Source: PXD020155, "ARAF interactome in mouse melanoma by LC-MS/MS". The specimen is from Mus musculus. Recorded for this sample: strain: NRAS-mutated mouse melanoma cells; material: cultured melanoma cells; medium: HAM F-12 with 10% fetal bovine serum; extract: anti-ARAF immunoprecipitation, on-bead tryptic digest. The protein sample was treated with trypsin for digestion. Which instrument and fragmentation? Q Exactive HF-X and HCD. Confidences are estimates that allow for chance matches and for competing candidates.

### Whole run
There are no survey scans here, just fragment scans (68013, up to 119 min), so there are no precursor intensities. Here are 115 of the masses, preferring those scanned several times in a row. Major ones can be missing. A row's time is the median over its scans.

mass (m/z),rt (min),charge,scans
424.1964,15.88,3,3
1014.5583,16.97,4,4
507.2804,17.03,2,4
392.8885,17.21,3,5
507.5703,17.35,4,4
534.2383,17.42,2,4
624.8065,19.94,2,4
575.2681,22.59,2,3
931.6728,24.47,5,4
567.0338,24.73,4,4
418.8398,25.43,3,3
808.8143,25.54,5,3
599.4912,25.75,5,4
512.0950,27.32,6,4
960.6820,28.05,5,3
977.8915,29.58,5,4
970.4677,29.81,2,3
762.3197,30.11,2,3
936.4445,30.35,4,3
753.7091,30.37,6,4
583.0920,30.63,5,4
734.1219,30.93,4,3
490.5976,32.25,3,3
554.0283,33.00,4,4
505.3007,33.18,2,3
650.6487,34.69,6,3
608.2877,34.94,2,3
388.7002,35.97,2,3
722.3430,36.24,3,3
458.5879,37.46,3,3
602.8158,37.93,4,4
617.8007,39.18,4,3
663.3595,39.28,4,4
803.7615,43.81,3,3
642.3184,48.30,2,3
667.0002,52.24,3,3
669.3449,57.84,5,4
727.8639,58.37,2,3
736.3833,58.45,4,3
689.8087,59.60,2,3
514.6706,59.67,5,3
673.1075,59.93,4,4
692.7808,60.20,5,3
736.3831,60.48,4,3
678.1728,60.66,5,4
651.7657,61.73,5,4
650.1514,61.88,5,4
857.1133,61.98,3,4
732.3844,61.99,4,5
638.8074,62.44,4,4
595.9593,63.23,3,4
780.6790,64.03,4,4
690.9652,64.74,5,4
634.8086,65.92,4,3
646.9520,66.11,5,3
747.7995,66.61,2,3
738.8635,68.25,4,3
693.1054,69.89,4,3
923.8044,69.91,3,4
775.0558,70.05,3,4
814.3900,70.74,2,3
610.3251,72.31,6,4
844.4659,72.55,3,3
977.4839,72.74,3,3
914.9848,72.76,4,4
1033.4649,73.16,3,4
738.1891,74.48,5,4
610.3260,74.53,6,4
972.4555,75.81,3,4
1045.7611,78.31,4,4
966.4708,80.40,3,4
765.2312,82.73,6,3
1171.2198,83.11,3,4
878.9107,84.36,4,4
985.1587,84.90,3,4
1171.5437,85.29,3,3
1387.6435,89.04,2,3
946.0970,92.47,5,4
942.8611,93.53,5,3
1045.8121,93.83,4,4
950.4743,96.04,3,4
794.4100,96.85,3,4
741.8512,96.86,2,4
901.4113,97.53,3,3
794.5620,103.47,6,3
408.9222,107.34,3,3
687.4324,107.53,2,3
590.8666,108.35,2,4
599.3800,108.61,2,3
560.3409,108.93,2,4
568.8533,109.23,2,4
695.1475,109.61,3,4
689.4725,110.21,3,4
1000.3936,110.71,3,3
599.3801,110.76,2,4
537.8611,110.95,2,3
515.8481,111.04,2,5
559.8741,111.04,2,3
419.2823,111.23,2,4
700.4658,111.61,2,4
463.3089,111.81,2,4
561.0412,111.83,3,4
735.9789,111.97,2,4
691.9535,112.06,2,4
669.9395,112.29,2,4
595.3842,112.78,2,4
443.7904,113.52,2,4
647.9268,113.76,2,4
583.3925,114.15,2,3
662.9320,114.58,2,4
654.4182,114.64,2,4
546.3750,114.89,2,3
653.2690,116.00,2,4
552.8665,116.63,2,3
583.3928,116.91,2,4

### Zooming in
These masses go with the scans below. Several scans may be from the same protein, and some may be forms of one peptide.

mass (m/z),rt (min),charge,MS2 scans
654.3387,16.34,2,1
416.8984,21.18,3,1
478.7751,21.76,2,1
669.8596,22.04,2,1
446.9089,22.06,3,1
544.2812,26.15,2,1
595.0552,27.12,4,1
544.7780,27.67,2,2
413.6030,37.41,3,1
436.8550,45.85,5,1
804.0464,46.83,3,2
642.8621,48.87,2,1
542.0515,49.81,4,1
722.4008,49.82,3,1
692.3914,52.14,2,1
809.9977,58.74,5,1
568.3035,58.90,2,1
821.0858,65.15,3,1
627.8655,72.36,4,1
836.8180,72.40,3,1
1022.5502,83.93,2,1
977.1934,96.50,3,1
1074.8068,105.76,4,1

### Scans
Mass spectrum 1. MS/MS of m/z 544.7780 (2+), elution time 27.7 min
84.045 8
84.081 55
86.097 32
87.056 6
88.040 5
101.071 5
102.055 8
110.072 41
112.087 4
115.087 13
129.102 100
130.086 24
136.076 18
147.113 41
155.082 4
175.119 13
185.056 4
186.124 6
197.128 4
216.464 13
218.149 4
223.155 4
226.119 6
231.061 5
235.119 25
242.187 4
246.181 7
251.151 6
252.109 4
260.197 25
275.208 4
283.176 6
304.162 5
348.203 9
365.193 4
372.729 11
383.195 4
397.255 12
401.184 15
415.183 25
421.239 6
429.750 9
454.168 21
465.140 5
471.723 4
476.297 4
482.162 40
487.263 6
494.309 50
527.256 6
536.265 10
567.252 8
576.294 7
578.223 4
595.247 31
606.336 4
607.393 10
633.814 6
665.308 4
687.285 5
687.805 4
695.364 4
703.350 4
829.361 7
Matches:
1. DDNHIPHLK (secure, 99%)
Source protein: Myotubularin-related protein 13 (Sbf2, E9PXF8)
Explained peaks: y1 (147.113); y2 (260.197); y3 (397.255); y4 (494.309); y5 (607.393); y6++ (372.729); y7++ (429.750); y8++ (487.263); b2 (231.061); b4 (482.162); b5 (595.247); b7 (829.361); b7++ (415.183); b8++ (471.723); y1-H2O (129.102); y1-NH3 (130.086); y2-H2O (242.187); y4-H2O (476.297); y7-NH3++ (421.239); b4-NH3 (465.140); b5-NH3 (578.223); a1 (88.040); a4 (454.168); a5 (567.252); precursor-NH3++ (536.265); internal HI-CO (223.155); internal PH (235.119); internal HI (251.151); internal NH (252.109); internal HIP (348.203); internal NHI (365.193); imm K-NH3 (84.081); imm L/I (86.097); imm N (87.056); imm H (110.072)

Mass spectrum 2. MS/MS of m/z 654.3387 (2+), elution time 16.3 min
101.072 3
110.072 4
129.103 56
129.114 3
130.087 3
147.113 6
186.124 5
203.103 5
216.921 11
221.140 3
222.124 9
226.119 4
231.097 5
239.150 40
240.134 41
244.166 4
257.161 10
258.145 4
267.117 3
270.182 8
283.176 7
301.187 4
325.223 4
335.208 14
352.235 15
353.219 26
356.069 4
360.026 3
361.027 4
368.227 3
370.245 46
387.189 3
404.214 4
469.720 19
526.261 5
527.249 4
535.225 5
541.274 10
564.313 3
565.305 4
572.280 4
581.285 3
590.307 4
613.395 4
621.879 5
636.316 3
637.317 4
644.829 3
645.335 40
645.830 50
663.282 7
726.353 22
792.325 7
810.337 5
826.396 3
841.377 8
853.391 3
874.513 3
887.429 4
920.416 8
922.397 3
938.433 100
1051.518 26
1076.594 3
Matches:
1. QKLPDGQHQEK (secure, 99%)
Source protein: Myotubularin-related protein 13 (Sbf2, E9PXF8)
Explained peaks: y1 (147.113); y3 (404.214); y4 (541.274); y6 (726.353); y7 (841.377); y8 (938.433); y8++ (469.720); y9 (1051.518); y9++ (526.261); y10++ (590.307); b2 (257.161); b3 (370.245); b10++ (581.285); y1-H2O (129.103); y1-NH3 (130.087); y2-H2O (258.145); y3-NH3 (387.189); y8-H2O (920.416); b2-H2O (239.150); b2-NH3 (240.134); b3-H2O (352.235); b3-NH3 (353.219); b5-H2O (564.313); b8-NH3 (887.429); b10-H2O++ (572.280); a1 (101.072); precursor-H2O++ (645.335); precursor-NH3++ (645.830); internal PDGQH (535.225); internal PDGQHQ (663.282); imm H (110.072)

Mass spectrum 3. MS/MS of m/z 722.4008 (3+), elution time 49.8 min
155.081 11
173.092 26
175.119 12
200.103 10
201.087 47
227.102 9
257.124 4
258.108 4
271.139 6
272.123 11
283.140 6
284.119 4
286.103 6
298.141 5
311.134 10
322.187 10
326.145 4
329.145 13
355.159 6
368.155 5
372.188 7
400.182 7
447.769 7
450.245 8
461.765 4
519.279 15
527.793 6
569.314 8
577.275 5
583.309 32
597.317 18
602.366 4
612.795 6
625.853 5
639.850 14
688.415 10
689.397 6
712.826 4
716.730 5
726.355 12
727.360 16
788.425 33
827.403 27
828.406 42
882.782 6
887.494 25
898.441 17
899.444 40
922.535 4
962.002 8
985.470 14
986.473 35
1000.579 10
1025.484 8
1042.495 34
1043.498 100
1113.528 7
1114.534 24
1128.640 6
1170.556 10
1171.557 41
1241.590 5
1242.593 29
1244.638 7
Matches:
1. ILFRGTPHDQLVGEQTVVR (probable, 90%)
Source protein: Myotubularin-related protein 13 (Sbf2, E9PXF8)
Explained peaks: y1 (175.119); y5 (602.366); y7 (788.425); y8 (887.494); y9 (1000.579); y10 (1128.640); b6 (688.415); b8++ (461.765); b9++ (519.279); b10++ (583.309); b11++ (639.850); precursor-NH3+++ (716.730)

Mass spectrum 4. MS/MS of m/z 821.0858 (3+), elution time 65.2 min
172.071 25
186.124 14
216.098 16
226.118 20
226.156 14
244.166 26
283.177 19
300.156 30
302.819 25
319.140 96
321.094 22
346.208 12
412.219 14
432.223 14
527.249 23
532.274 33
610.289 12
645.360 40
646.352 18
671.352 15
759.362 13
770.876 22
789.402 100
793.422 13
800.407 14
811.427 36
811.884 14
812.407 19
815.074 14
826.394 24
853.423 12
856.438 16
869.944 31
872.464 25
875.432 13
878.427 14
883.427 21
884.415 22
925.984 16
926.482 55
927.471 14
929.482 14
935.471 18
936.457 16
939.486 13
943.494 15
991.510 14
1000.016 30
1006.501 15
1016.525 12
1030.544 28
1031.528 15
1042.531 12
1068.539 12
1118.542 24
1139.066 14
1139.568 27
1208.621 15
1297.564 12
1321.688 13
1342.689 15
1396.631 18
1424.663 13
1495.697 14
Matches:
1. LADYFIVVGYDHEKPGPGEGLGK (probable, 90%)
Source protein: a variant or close relative of Myotubularin-related protein 13 (Sbf2, E9PXF8)
Explained peaks: y9 (811.427); y15++ (770.876); y17++ (869.944); y18++ (926.482); y19++ (1000.016); y21++ (1139.066); b3 (300.156); b5 (610.289); y2-H2O (186.124); y9-H2O (793.422); y19-NH3++ (991.510); internal KPG (283.177); internal EKPG (412.219); y21++ iso1 (1139.568)

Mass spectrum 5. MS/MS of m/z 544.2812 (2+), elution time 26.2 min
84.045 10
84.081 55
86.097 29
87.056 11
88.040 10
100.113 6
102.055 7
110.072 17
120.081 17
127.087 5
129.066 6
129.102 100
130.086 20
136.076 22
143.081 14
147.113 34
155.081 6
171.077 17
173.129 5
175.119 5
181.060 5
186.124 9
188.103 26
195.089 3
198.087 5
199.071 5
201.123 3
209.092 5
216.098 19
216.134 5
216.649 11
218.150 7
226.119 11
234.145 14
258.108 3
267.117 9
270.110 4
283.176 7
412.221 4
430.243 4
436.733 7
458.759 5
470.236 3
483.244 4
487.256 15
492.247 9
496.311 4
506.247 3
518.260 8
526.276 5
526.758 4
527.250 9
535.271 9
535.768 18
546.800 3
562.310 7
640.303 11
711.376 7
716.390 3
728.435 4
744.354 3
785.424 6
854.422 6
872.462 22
Matches:
1. NTSFRTFSK (secure, 99%)
Source protein: Myotubularin-related protein 13 (Sbf2, E9PXF8)
Explained peaks: y1 (147.113); y2 (234.145); y6 (785.424); y7 (872.462); y7++ (436.733); y8++ (487.256); b2 (216.098); b7 (854.422); y1-H2O (129.102); y1-NH3 (130.086); y2-H2O (216.134); b2-H2O (198.087); b2-NH3 (199.071); a1 (87.056); a2 (188.103); precursor-H2O++ (535.271); precursor-NH3++ (535.768); imm K-NH3 (84.081); imm F (120.081)

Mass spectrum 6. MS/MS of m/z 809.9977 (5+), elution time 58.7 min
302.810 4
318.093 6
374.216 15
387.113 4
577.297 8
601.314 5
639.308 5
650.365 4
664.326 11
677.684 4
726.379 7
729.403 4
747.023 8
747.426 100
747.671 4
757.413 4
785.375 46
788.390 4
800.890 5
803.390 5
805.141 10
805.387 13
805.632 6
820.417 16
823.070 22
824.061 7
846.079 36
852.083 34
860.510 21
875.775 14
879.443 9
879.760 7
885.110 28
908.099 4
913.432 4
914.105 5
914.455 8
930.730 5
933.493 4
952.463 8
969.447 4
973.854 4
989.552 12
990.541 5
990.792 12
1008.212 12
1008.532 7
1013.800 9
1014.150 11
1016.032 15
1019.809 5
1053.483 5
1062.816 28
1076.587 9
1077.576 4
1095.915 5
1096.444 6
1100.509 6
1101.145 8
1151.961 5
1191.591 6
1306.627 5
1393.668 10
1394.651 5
Matches:
1. RTGTIVEERVNRPGWNEEDDISVSDDSELPTSTTLK (probable, 90%)
Source protein: Myotubularin-related protein 13 (Sbf2, E9PXF8)
Explained peaks: y6 (650.365); y7 (747.426); y7++ (374.216); y8 (860.510); y9 (989.552); y10 (1076.587); y11 (1191.591); y12 (1306.627); y13 (1393.668); b7 (757.413); b16++ (933.493); b19+++ (747.023); b20+++ (785.375); b21+++ (823.070); b22+++ (852.083); b23+++ (885.110); b24+++ (914.105); b25+++ (952.463); b26+++ (990.792); b27+++ (1019.809); b28+++ (1062.816); b29+++ (1100.509); y7-H2O (729.403); internal SDD (318.093)

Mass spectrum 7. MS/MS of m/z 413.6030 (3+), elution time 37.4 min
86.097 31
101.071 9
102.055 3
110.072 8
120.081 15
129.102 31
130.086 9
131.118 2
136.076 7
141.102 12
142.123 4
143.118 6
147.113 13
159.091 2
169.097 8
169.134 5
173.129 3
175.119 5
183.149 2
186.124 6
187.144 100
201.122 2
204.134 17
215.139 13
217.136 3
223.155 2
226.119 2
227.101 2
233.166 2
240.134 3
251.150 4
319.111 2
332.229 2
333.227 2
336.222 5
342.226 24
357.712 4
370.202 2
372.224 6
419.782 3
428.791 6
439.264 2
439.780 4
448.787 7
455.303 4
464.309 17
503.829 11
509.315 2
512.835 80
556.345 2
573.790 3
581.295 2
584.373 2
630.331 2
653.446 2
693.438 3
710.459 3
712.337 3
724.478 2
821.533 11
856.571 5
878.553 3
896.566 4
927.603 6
Matches:
1. TLPAALRALKGK (secure, 99%)
Source protein: Myotubularin-related protein 13 (Sbf2, E9PXF8)
Explained peaks: y1 (147.113); y2 (204.134); y3 (332.229); y8 (856.571); y8++ (428.791); y9 (927.603); y9++ (464.309); y10++ (512.835); y10+++ (342.226); b2 (215.139); y1-H2O (129.102); y1-NH3 (130.086); y2-H2O (186.124); a2 (187.144); internal PA-CO (141.102); internal PA (169.097); internal PAA (240.134); imm L/I (86.097)

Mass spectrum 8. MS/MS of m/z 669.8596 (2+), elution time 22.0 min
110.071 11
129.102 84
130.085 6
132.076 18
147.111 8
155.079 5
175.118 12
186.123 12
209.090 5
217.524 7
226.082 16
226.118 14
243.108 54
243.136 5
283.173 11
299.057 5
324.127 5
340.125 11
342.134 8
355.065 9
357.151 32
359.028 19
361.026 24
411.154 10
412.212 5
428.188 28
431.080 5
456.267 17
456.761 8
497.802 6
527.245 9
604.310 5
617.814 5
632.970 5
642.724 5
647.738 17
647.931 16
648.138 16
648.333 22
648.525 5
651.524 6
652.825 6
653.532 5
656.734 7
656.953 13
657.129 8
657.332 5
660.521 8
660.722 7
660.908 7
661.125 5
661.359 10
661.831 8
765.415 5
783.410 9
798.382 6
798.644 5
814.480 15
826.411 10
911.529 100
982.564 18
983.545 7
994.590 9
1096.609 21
Matches:
1. NQNAPPATRIEK (probable, 90%)
Source protein: Myotubularin-related protein 13 (Sbf2, E9PXF8)
Explained peaks: y1 (147.111); y7 (814.480); y8 (911.529); y8++ (456.267); y9 (982.564); y10 (1096.609); b2 (243.108); b3 (357.151); b4 (428.188); y1-H2O (129.102); y1-NH3 (130.085); b2-NH3 (226.082); b3-NH3 (340.125)

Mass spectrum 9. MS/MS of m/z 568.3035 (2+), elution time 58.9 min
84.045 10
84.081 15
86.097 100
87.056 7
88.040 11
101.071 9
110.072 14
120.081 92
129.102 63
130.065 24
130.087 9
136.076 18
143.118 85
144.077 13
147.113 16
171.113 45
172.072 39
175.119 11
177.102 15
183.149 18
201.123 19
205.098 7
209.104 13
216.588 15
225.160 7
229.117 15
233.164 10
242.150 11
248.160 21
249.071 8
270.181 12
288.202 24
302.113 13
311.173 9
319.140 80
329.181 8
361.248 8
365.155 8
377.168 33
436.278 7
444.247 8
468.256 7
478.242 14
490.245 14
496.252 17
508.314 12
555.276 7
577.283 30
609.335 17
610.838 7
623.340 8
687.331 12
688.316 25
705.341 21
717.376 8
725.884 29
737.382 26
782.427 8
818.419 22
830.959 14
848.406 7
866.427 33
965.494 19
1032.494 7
Matches:
1. GLVENDFLTK (secure, 99%)
Source protein: Myotubularin-related protein 13 (Sbf2, E9PXF8)
Explained peaks: y1 (147.113); y2 (248.160); y3 (361.248); y4 (508.314); y5 (623.340); y6 (737.382); y7 (866.427); y8 (965.494); b2 (171.113); b3 (270.181); y1-H2O (129.102); y1-NH3 (130.087); a2 (143.118); imm E-H2O (84.045); imm K-NH3 (84.081); imm L/I (86.097); imm N (87.056); imm D (88.040); imm F (120.081)

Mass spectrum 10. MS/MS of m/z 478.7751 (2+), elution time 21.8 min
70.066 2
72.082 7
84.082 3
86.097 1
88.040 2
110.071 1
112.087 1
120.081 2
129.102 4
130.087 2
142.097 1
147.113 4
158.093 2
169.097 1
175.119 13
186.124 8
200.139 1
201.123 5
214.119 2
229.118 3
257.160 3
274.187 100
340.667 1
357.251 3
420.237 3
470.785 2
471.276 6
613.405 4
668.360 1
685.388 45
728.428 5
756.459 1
Matches:
1. VEEKNPLK (probable, 90%)
Source protein: Myotubularin-related protein 13 (Sbf2, E9PXF8)
Explained peaks: y1 (147.113); y3 (357.251); y6 (728.428); b2 (229.118); y1-H2O (129.102); y1-NH3 (130.087); y7-H2O++ (420.237); b6-NH3++ (340.667); a2 (201.123); imm P (70.066); imm V (72.082); imm K-NH3 (84.082); imm L/I (86.097)

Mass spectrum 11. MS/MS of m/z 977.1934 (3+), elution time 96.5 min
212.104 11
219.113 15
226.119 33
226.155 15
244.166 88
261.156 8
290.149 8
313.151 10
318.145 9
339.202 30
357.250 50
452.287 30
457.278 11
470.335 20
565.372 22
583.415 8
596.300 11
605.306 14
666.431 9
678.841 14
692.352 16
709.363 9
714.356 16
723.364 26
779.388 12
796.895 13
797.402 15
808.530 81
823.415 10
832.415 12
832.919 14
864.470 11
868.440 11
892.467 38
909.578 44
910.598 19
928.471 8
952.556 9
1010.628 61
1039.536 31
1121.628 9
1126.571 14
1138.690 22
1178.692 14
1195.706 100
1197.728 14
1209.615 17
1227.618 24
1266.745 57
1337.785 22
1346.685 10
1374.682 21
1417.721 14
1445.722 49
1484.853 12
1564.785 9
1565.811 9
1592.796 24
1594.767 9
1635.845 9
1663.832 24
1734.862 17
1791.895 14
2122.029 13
Matches:
1. FRYPQSIFSTFAFAAGQTTPQIILPK (secure, 99%)
Source protein: Myotubularin-related protein 13 (Sbf2, E9PXF8)
Explained peaks: y2 (244.166); y3 (357.250); y4 (470.335); y5 (583.415); y7 (808.530); y8 (909.578); y9 (1010.628); y10 (1138.690); y11 (1195.706); y12 (1266.745); y13 (1337.785); y14 (1484.853); b5 (692.352); b6 (779.388); b7 (892.467); b8 (1039.536); b9 (1126.571); b10 (1227.618); b11 (1374.682); b12 (1445.722); b12++ (723.364); b13 (1592.796); b13++ (796.895); b14 (1663.832); b14++ (832.415); b15 (1734.862); b16 (1791.895); b19 (2122.029); y2-H2O (226.155); y11-NH3 (1178.692); b10-H2O (1209.615); b10-H2O++ (605.306); b11-H2O++ (678.841); b12-H2O++ (714.356); b14-H2O++ (823.415); a7 (864.470); a11 (1346.685); a12 (1417.721); internal FA (219.113); internal PQ (226.119); internal AFA (290.149); internal PQS (313.151); internal PQI (339.202); internal PQII (452.287); internal PQIIL (565.372); b13++ iso1 (797.402); b14++ iso1 (832.919)

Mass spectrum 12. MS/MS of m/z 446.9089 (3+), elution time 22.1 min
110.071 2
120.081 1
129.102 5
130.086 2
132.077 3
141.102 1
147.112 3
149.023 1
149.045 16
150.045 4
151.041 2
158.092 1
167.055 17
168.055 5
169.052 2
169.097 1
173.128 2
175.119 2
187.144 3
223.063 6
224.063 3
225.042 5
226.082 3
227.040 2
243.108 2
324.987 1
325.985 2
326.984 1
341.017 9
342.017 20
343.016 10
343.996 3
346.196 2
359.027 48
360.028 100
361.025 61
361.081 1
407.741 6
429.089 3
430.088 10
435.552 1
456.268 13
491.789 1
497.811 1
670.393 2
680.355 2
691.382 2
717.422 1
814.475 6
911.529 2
Same neutral mass as scan 8, at another charge and at about the same time. Shared peaks include scan 8's b2, y1, y7, y8 and y8++.
Matches:
1. NQNAPPATRIEK (probable, 90%)
Source protein: Myotubularin-related protein 13 (Sbf2, E9PXF8)
Explained peaks: y1 (147.112); y6 (717.422); y7 (814.475); y7++ (407.741); y8 (911.529); y8++ (456.268); y9++ (491.789); b2 (243.108); y1-H2O (129.102); y1-NH3 (130.086); b2-NH3 (226.082)

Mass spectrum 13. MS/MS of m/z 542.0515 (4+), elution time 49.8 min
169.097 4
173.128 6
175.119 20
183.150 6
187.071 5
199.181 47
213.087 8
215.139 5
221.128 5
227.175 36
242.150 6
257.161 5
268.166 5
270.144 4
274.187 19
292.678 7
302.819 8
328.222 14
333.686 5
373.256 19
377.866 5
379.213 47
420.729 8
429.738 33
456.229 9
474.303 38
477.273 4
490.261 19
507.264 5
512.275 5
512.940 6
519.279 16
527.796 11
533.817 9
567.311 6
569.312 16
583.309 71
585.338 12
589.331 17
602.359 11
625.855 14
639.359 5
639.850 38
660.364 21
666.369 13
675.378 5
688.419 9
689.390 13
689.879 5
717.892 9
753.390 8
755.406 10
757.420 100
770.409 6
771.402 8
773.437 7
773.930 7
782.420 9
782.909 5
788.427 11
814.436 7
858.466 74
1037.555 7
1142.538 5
The same neutral mass as scan 3, at another charge and at about the same time. The peaks in common include scan 3's b6, b9++, b10++, b11++, y1, y5 and y7.
Matches:
1. ILFRGTPHDQLVGEQTVVR (secure, 99%)
Source protein: Myotubularin-related protein 13 (Sbf2, E9PXF8)
Explained peaks: y1 (175.119); y2 (274.187); y3 (373.256); y4 (474.303); y5 (602.359); y7 (788.427); b2 (227.175); b6 (688.419); b9 (1037.555); b9++ (519.279); b10++ (583.309); b11++ (639.850); b12++ (689.390); b13++ (717.892); b14++ (782.420); y2-NH3 (257.161); y5-NH3 (585.338); y5-H2O++ (292.678); y7-H2O (770.409); y7-NH3 (771.402); a2 (199.181); internal GE (187.071); internal QL (242.150)
Probable second peptide in the scan: LITPAVVSER, charge 2, m/z 542.82; its peaks: b3 (328.222); y4 (490.261); y5 (589.331); y6 (660.364); y7 (757.420); y8 (858.466)

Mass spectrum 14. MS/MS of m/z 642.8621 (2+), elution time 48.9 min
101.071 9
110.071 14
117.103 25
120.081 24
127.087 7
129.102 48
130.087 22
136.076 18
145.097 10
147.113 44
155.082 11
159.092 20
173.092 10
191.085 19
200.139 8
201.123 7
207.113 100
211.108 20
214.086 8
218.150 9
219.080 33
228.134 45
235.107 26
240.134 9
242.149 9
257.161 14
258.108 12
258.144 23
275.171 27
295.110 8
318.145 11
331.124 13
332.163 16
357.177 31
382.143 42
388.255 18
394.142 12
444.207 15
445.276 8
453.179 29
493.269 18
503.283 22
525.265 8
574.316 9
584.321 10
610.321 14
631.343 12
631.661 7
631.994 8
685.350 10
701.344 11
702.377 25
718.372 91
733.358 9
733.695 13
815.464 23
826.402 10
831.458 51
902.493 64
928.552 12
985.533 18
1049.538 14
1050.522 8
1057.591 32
Matches:
1. VQELIQENLAK (secure, 99%)
Source protein: Myotubularin-related protein 13 (Sbf2, E9PXF8)
Explained peaks: y1 (147.113); y2 (218.150); y4 (445.276); y5 (574.316); y6 (702.377); y7 (815.464); y8 (928.552); y9 (1057.591); b2 (228.134); b3 (357.177); y1-H2O (129.102); y1-NH3 (130.087); y2-NH3 (201.123); y6-NH3 (685.350); y10-H2O++ (584.321); b2-NH3 (211.108); a2 (200.139); imm Q (101.071)
Probable second peptide in the scan: SFM(ox)ALSQDIQK, charge 2, m/z 642.32; its peaks: b2 (235.107); y2 (275.171); b3 (382.143); y3 (388.255); b4 (453.179); y4 (503.283); y5 (631.343); y6 (718.372); y7 (831.458); y8 (902.493)

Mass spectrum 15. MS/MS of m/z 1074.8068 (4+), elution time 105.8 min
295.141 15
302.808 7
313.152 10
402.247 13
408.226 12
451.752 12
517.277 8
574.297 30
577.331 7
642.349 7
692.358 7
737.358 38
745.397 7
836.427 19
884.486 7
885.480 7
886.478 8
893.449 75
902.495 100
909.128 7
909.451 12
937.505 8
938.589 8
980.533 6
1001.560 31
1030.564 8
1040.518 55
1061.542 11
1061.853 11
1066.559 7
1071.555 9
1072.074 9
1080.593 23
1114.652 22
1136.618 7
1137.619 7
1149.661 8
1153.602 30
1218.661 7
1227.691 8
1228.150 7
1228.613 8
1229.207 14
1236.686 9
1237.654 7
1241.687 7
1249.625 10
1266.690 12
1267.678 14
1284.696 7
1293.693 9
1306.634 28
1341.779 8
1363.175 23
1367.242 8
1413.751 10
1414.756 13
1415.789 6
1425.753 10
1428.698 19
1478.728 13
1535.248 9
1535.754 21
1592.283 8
Matches:
1. STQQELVQHEESTVFSQAIHFANLMVNLLVPLDTSKNK (probable, 90%)
Source protein: Myotubularin-related protein 13 (Sbf2, E9PXF8)
Explained peaks: y5 (577.331); y6 (692.358); y8 (902.495); y8++ (451.752); y9 (1001.560); y10 (1114.652); y12 (1341.779); y34+++ (1284.696); b22++ (1249.625); b23++ (1306.634); b24++ (1363.175); b24+++ (909.128); b25++ (1428.698); b27++ (1535.248); b28+++ (1061.542); y8-H2O (884.486); y8-NH3 (885.480); internal PLDTSK (642.349); y8-NH3 iso1 (886.478); b27++ iso1 (1535.754)

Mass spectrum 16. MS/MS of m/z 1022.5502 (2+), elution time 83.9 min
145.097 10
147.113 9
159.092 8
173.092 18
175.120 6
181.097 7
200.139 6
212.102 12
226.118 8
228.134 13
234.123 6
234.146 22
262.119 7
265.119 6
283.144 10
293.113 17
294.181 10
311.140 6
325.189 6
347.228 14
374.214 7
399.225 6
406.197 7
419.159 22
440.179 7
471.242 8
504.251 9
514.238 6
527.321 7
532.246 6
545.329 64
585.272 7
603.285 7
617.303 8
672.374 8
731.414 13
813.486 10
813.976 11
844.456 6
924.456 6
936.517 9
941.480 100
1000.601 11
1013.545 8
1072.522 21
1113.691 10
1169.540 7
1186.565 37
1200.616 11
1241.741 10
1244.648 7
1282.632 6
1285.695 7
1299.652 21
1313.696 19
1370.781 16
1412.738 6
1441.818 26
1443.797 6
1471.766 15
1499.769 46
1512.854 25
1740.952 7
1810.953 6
Matches:
1. TAMDLAAEQLRLWPTLSK (secure, 99%)
Source protein: Myotubularin-related protein 13 (Sbf2, E9PXF8)
Explained peaks: y1 (147.113); y2 (234.146); y3 (347.228); y5 (545.329); y6 (731.414); y8 (1000.601); y9 (1113.691); y10 (1241.741); y11 (1370.781); y12 (1441.818); y13 (1512.854); y14++ (813.486); y15 (1740.952); y16++ (936.517); b2 (173.092); b4 (419.159); b5 (532.246); b6 (603.285); b11 (1200.616); b12 (1313.696); b13 (1499.769); b16 (1810.953); y5-H2O (527.321); b5-H2O (514.238); b6-H2O (585.272); a2 (145.097); a5 (504.251); a12 (1285.695); precursor-H2O++ (1013.545); internal PTLS (399.225); imm W (159.092)

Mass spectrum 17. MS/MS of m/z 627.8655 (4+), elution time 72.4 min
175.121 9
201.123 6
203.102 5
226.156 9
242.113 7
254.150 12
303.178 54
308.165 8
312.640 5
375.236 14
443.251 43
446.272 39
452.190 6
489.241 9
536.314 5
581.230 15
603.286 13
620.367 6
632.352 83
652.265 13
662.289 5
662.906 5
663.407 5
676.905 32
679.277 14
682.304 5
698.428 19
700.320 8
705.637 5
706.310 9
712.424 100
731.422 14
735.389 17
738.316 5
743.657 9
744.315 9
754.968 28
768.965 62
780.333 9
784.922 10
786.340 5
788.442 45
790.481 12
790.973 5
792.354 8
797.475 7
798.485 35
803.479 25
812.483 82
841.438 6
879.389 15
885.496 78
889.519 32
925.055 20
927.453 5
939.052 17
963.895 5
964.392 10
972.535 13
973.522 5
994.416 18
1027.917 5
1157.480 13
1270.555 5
Matches:
1. LRGSSTLTVRPALALSPGVWASLR (secure, 99%)
Source protein: a variant or close relative of Myotubularin-related protein 13 (Sbf2, E9PXF8)
Explained peaks: y1 (175.121); y3 (375.236); y4 (446.272); y5 (632.352); y6 (731.422); y7 (788.442); y8 (885.496); y8++ (443.251); y9 (972.535); b10++ (536.314); b12++ (620.367); b13++ (676.905); b14++ (712.424); b15++ (768.965); b16++ (812.483); b18++ (889.519); b19++ (939.052); y5-NH3++ (308.165); b16-H2O++ (803.479); internal TV (201.123); internal SPG (242.113); internal PGV (254.150)

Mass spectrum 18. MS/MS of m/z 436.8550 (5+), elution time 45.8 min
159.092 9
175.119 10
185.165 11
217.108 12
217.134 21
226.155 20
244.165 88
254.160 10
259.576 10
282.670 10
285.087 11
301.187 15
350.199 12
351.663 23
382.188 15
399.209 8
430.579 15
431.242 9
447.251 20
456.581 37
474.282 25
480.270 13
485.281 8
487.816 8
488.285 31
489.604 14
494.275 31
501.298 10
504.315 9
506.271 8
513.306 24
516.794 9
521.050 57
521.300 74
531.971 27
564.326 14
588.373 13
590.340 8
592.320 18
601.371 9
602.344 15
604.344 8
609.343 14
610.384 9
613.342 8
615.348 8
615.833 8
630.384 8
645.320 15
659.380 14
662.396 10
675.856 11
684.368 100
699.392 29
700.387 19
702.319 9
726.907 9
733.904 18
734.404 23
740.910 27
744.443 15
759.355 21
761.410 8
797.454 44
Matches:
1. VPRPTEGSHLRVHILPFPK (probable, 90%)
Source protein: Myotubularin-related protein 13 (Sbf2, E9PXF8)
Explained peaks: y2 (244.165); y4 (488.285); y5 (601.371); y5++ (301.187); y10++ (610.384); b11++ (615.833); b13++ (733.904); b13+++ (489.604); y2-H2O (226.155); b4-NH3++ (217.134); b13++ iso1 (734.404)

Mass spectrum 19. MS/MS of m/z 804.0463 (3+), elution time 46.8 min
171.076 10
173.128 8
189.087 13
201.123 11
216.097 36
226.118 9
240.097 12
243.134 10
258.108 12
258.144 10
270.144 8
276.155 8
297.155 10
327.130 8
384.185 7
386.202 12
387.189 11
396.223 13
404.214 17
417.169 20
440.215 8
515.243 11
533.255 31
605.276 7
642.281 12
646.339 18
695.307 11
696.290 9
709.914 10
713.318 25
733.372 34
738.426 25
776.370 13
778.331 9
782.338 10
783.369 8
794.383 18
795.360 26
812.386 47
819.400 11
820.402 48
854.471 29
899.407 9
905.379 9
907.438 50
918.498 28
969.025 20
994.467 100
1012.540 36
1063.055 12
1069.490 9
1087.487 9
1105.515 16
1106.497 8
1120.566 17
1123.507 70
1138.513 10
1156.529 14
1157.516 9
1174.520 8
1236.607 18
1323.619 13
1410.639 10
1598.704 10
Matches:
1. SQNSPQAVSTSSLESSSSIEQEK (secure, 99%)
Source protein: Myotubularin-related protein 13 (Sbf2, E9PXF8)
Explained peaks: y2 (276.155); y3 (404.214); y4 (533.255); y5 (646.339); y6 (733.372); y7 (820.402); y8 (907.438); y9 (994.467); y10 (1123.507); y11 (1236.607); y12 (1323.619); y13 (1410.639); b2 (216.097); b4 (417.169); b6 (642.281); b7 (713.318); b8 (812.386); b9 (899.407); b11 (1087.487); b12 (1174.520); y2-H2O (258.144); y3-H2O (386.202); y3-NH3 (387.189); y4-H2O (515.243); y10-NH3 (1106.497); b7-H2O (695.307); b7-NH3 (696.290); b8-H2O (794.383); b8-NH3 (795.360); b11-H2O (1069.490); b12-H2O (1156.529); b12-NH3 (1157.516); internal ST-H2O (171.076); internal SL-CO (173.128); internal ST (189.087); internal SL (201.123); internal PQ (226.118); internal EQ-H2O (240.097); internal LE (243.134); internal EQ (258.108); internal PQA (297.155); internal SPQA (384.185); internal PQAV (396.223)

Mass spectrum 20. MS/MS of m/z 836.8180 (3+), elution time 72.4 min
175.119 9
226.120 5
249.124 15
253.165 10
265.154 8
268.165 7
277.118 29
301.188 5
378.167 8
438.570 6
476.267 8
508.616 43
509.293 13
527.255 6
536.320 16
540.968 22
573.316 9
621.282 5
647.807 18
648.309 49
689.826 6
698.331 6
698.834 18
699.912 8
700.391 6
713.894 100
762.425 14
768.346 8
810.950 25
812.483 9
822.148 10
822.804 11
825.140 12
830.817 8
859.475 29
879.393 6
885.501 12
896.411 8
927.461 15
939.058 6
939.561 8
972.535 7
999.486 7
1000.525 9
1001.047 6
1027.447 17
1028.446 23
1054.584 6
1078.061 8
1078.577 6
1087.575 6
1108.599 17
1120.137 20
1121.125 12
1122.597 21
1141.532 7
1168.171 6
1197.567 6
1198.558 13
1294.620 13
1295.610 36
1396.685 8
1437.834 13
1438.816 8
The same neutral mass as scan 17, in a different charge state and at about the same time. The peaks in common include that scan's b10++, b16++, b19++, y1, y8 and y9.
Matches:
1. LRGSSTLTVRPALALSPGVWASLR (probable, 90%)
Source protein: a variant or close relative of Myotubularin-related protein 13 (Sbf2, E9PXF8)
Explained peaks: y1 (175.119); y8 (885.501); y9 (972.535); y14 (1437.834); y22++ (1120.137); b10++ (536.320); b16++ (812.483); b19++ (939.058); b2-NH3 (253.165); precursor-H2O+++ (830.817); b19++ iso1 (939.561)

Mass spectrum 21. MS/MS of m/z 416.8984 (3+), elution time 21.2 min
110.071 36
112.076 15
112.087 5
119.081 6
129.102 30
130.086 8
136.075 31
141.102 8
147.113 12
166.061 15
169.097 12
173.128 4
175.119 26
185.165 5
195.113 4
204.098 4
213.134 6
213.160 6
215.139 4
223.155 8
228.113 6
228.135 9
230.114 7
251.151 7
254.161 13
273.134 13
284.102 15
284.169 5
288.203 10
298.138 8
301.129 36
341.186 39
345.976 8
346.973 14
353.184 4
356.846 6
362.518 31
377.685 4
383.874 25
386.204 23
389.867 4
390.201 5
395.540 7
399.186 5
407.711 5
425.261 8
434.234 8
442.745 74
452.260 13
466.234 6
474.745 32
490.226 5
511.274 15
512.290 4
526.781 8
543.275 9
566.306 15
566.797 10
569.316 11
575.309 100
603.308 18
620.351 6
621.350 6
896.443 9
Matches:
1. VPRPTEGSHLR (secure, 99%)
Source protein: Myotubularin-related protein 13 (Sbf2, E9PXF8)
Explained peaks: y1 (175.119); y2 (288.203); y3 (425.261); y3++ (213.134); y4 (512.290); y5 (569.316); y9++ (526.781); y10++ (575.309); y10+++ (383.874); y10-H2O++ (566.306); y10-NH3++ (566.797); internal PRPT (452.260); imm H (110.071); imm R-NH3 (112.087)

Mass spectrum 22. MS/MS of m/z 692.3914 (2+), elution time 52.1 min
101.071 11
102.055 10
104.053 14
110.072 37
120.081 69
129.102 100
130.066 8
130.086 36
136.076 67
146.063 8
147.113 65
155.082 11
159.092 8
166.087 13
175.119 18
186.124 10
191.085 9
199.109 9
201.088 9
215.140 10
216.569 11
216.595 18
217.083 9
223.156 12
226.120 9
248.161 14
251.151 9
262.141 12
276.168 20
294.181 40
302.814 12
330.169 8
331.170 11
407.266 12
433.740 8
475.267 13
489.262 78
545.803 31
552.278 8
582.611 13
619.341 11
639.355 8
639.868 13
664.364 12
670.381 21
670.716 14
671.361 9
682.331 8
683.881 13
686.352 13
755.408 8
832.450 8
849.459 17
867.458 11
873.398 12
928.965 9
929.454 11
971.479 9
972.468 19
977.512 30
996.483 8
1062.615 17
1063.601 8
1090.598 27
Matches:
1. HIRELAEQLFK (secure, 99%)
Source protein: Myotubularin-related protein 13 (Sbf2, E9PXF8)
Explained peaks: y1 (147.113); y2 (294.181); y3 (407.266); y5 (664.364); b2 (251.151); b7 (849.459); b8 (977.512); b8++ (489.262); b9 (1090.598); b9++ (545.803); b10++ (619.341); y1-H2O (129.102); y1-NH3 (130.086); y2-H2O (276.168); a2 (223.156); precursor-NH3++ (683.881); internal AE (201.088); imm Q (101.071); imm E (102.055); imm H (110.072); imm F (120.081)

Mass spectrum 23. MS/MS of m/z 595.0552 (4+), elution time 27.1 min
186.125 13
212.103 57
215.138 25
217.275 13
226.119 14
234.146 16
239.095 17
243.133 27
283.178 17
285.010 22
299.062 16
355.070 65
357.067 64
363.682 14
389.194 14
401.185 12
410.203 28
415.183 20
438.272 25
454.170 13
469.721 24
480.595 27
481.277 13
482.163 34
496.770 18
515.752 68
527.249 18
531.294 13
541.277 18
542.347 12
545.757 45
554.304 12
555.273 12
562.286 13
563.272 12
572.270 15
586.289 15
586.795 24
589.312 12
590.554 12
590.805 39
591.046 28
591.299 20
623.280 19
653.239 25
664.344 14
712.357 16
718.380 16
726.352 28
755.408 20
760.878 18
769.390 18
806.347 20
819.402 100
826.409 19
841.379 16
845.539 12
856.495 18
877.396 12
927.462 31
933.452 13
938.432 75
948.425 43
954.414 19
Against scan 2, the neutral mass is about 1069.53 Da heavier. The peaks in common include that scan's y4, y6, y7, y8 and y8++.
Matches:
1. DDNHIPHLKQKLPDGQHQEK (probable, 90%)
Source protein: Myotubularin-related protein 13 (Sbf2, E9PXF8)
Explained peaks: y4 (541.277); y6 (726.352); y6++ (363.682); y7 (841.379); y8 (938.432); y8++ (469.721); y12++ (718.380); b4 (482.163); b7++ (415.183); b12+++ (480.595); a4 (454.170); precursor-H2O++++ (590.554); precursor-NH3++++ (590.805)

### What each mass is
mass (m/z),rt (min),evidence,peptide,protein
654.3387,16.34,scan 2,QKLPDGQHQEK,Sbf2
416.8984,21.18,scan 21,VPRPTEGSHLR,Sbf2
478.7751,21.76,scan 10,VEEKNPLK,Sbf2
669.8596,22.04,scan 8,NQNAPPATRIEK,Sbf2
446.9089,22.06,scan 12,NQNAPPATRIEK,Sbf2
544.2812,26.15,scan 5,NTSFRTFSK,Sbf2
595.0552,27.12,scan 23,DDNHIPHLKQKLPDGQHQEK,Sbf2
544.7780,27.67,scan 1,DDNHIPHLK,Sbf2
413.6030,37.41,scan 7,TLPAALRALKGK,Sbf2
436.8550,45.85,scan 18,VPRPTEGSHLRVHILPFPK,Sbf2
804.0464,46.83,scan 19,SQNSPQAVSTSSLESSSSIEQEK,Sbf2
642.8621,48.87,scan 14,VQELIQENLAK,Sbf2
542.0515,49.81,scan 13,ILFRGTPHDQLVGEQTVVR,Sbf2
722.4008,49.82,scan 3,ILFRGTPHDQLVGEQTVVR,Sbf2
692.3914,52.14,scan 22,HIRELAEQLFK,Sbf2
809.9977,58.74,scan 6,RTGTIVEERVNRPGWNEEDDISVSDDSELPTSTTLK,Sbf2
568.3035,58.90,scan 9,GLVENDFLTK,Sbf2
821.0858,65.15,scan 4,LADYFIVVGYDHEKPGPGEGLGK,a variant or close relative of Sbf2
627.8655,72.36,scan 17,LRGSSTLTVRPALALSPGVWASLR,a variant or close relative of Sbf2
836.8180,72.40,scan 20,LRGSSTLTVRPALALSPGVWASLR,a variant or close relative of Sbf2
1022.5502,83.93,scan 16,TAMDLAAEQLRLWPTLSK,Sbf2
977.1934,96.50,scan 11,FRYPQSIFSTFAFAAGQTTPQIILPK,Sbf2
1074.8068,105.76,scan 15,STQQELVQHEESTVFSQAIHFANLMVNLLVPLDTSKNK,Sbf2

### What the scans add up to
- Scans 1, 2, 3, 4, 5, 6, 7, 8, 9, 10, 11, 12, 13, 14, 15, 16, 17, 18, 19, 20, 21, 22 and 23: 20 peptides of Myotubularin-related protein 13 (Sbf2, E9PXF8) or of its close relatives.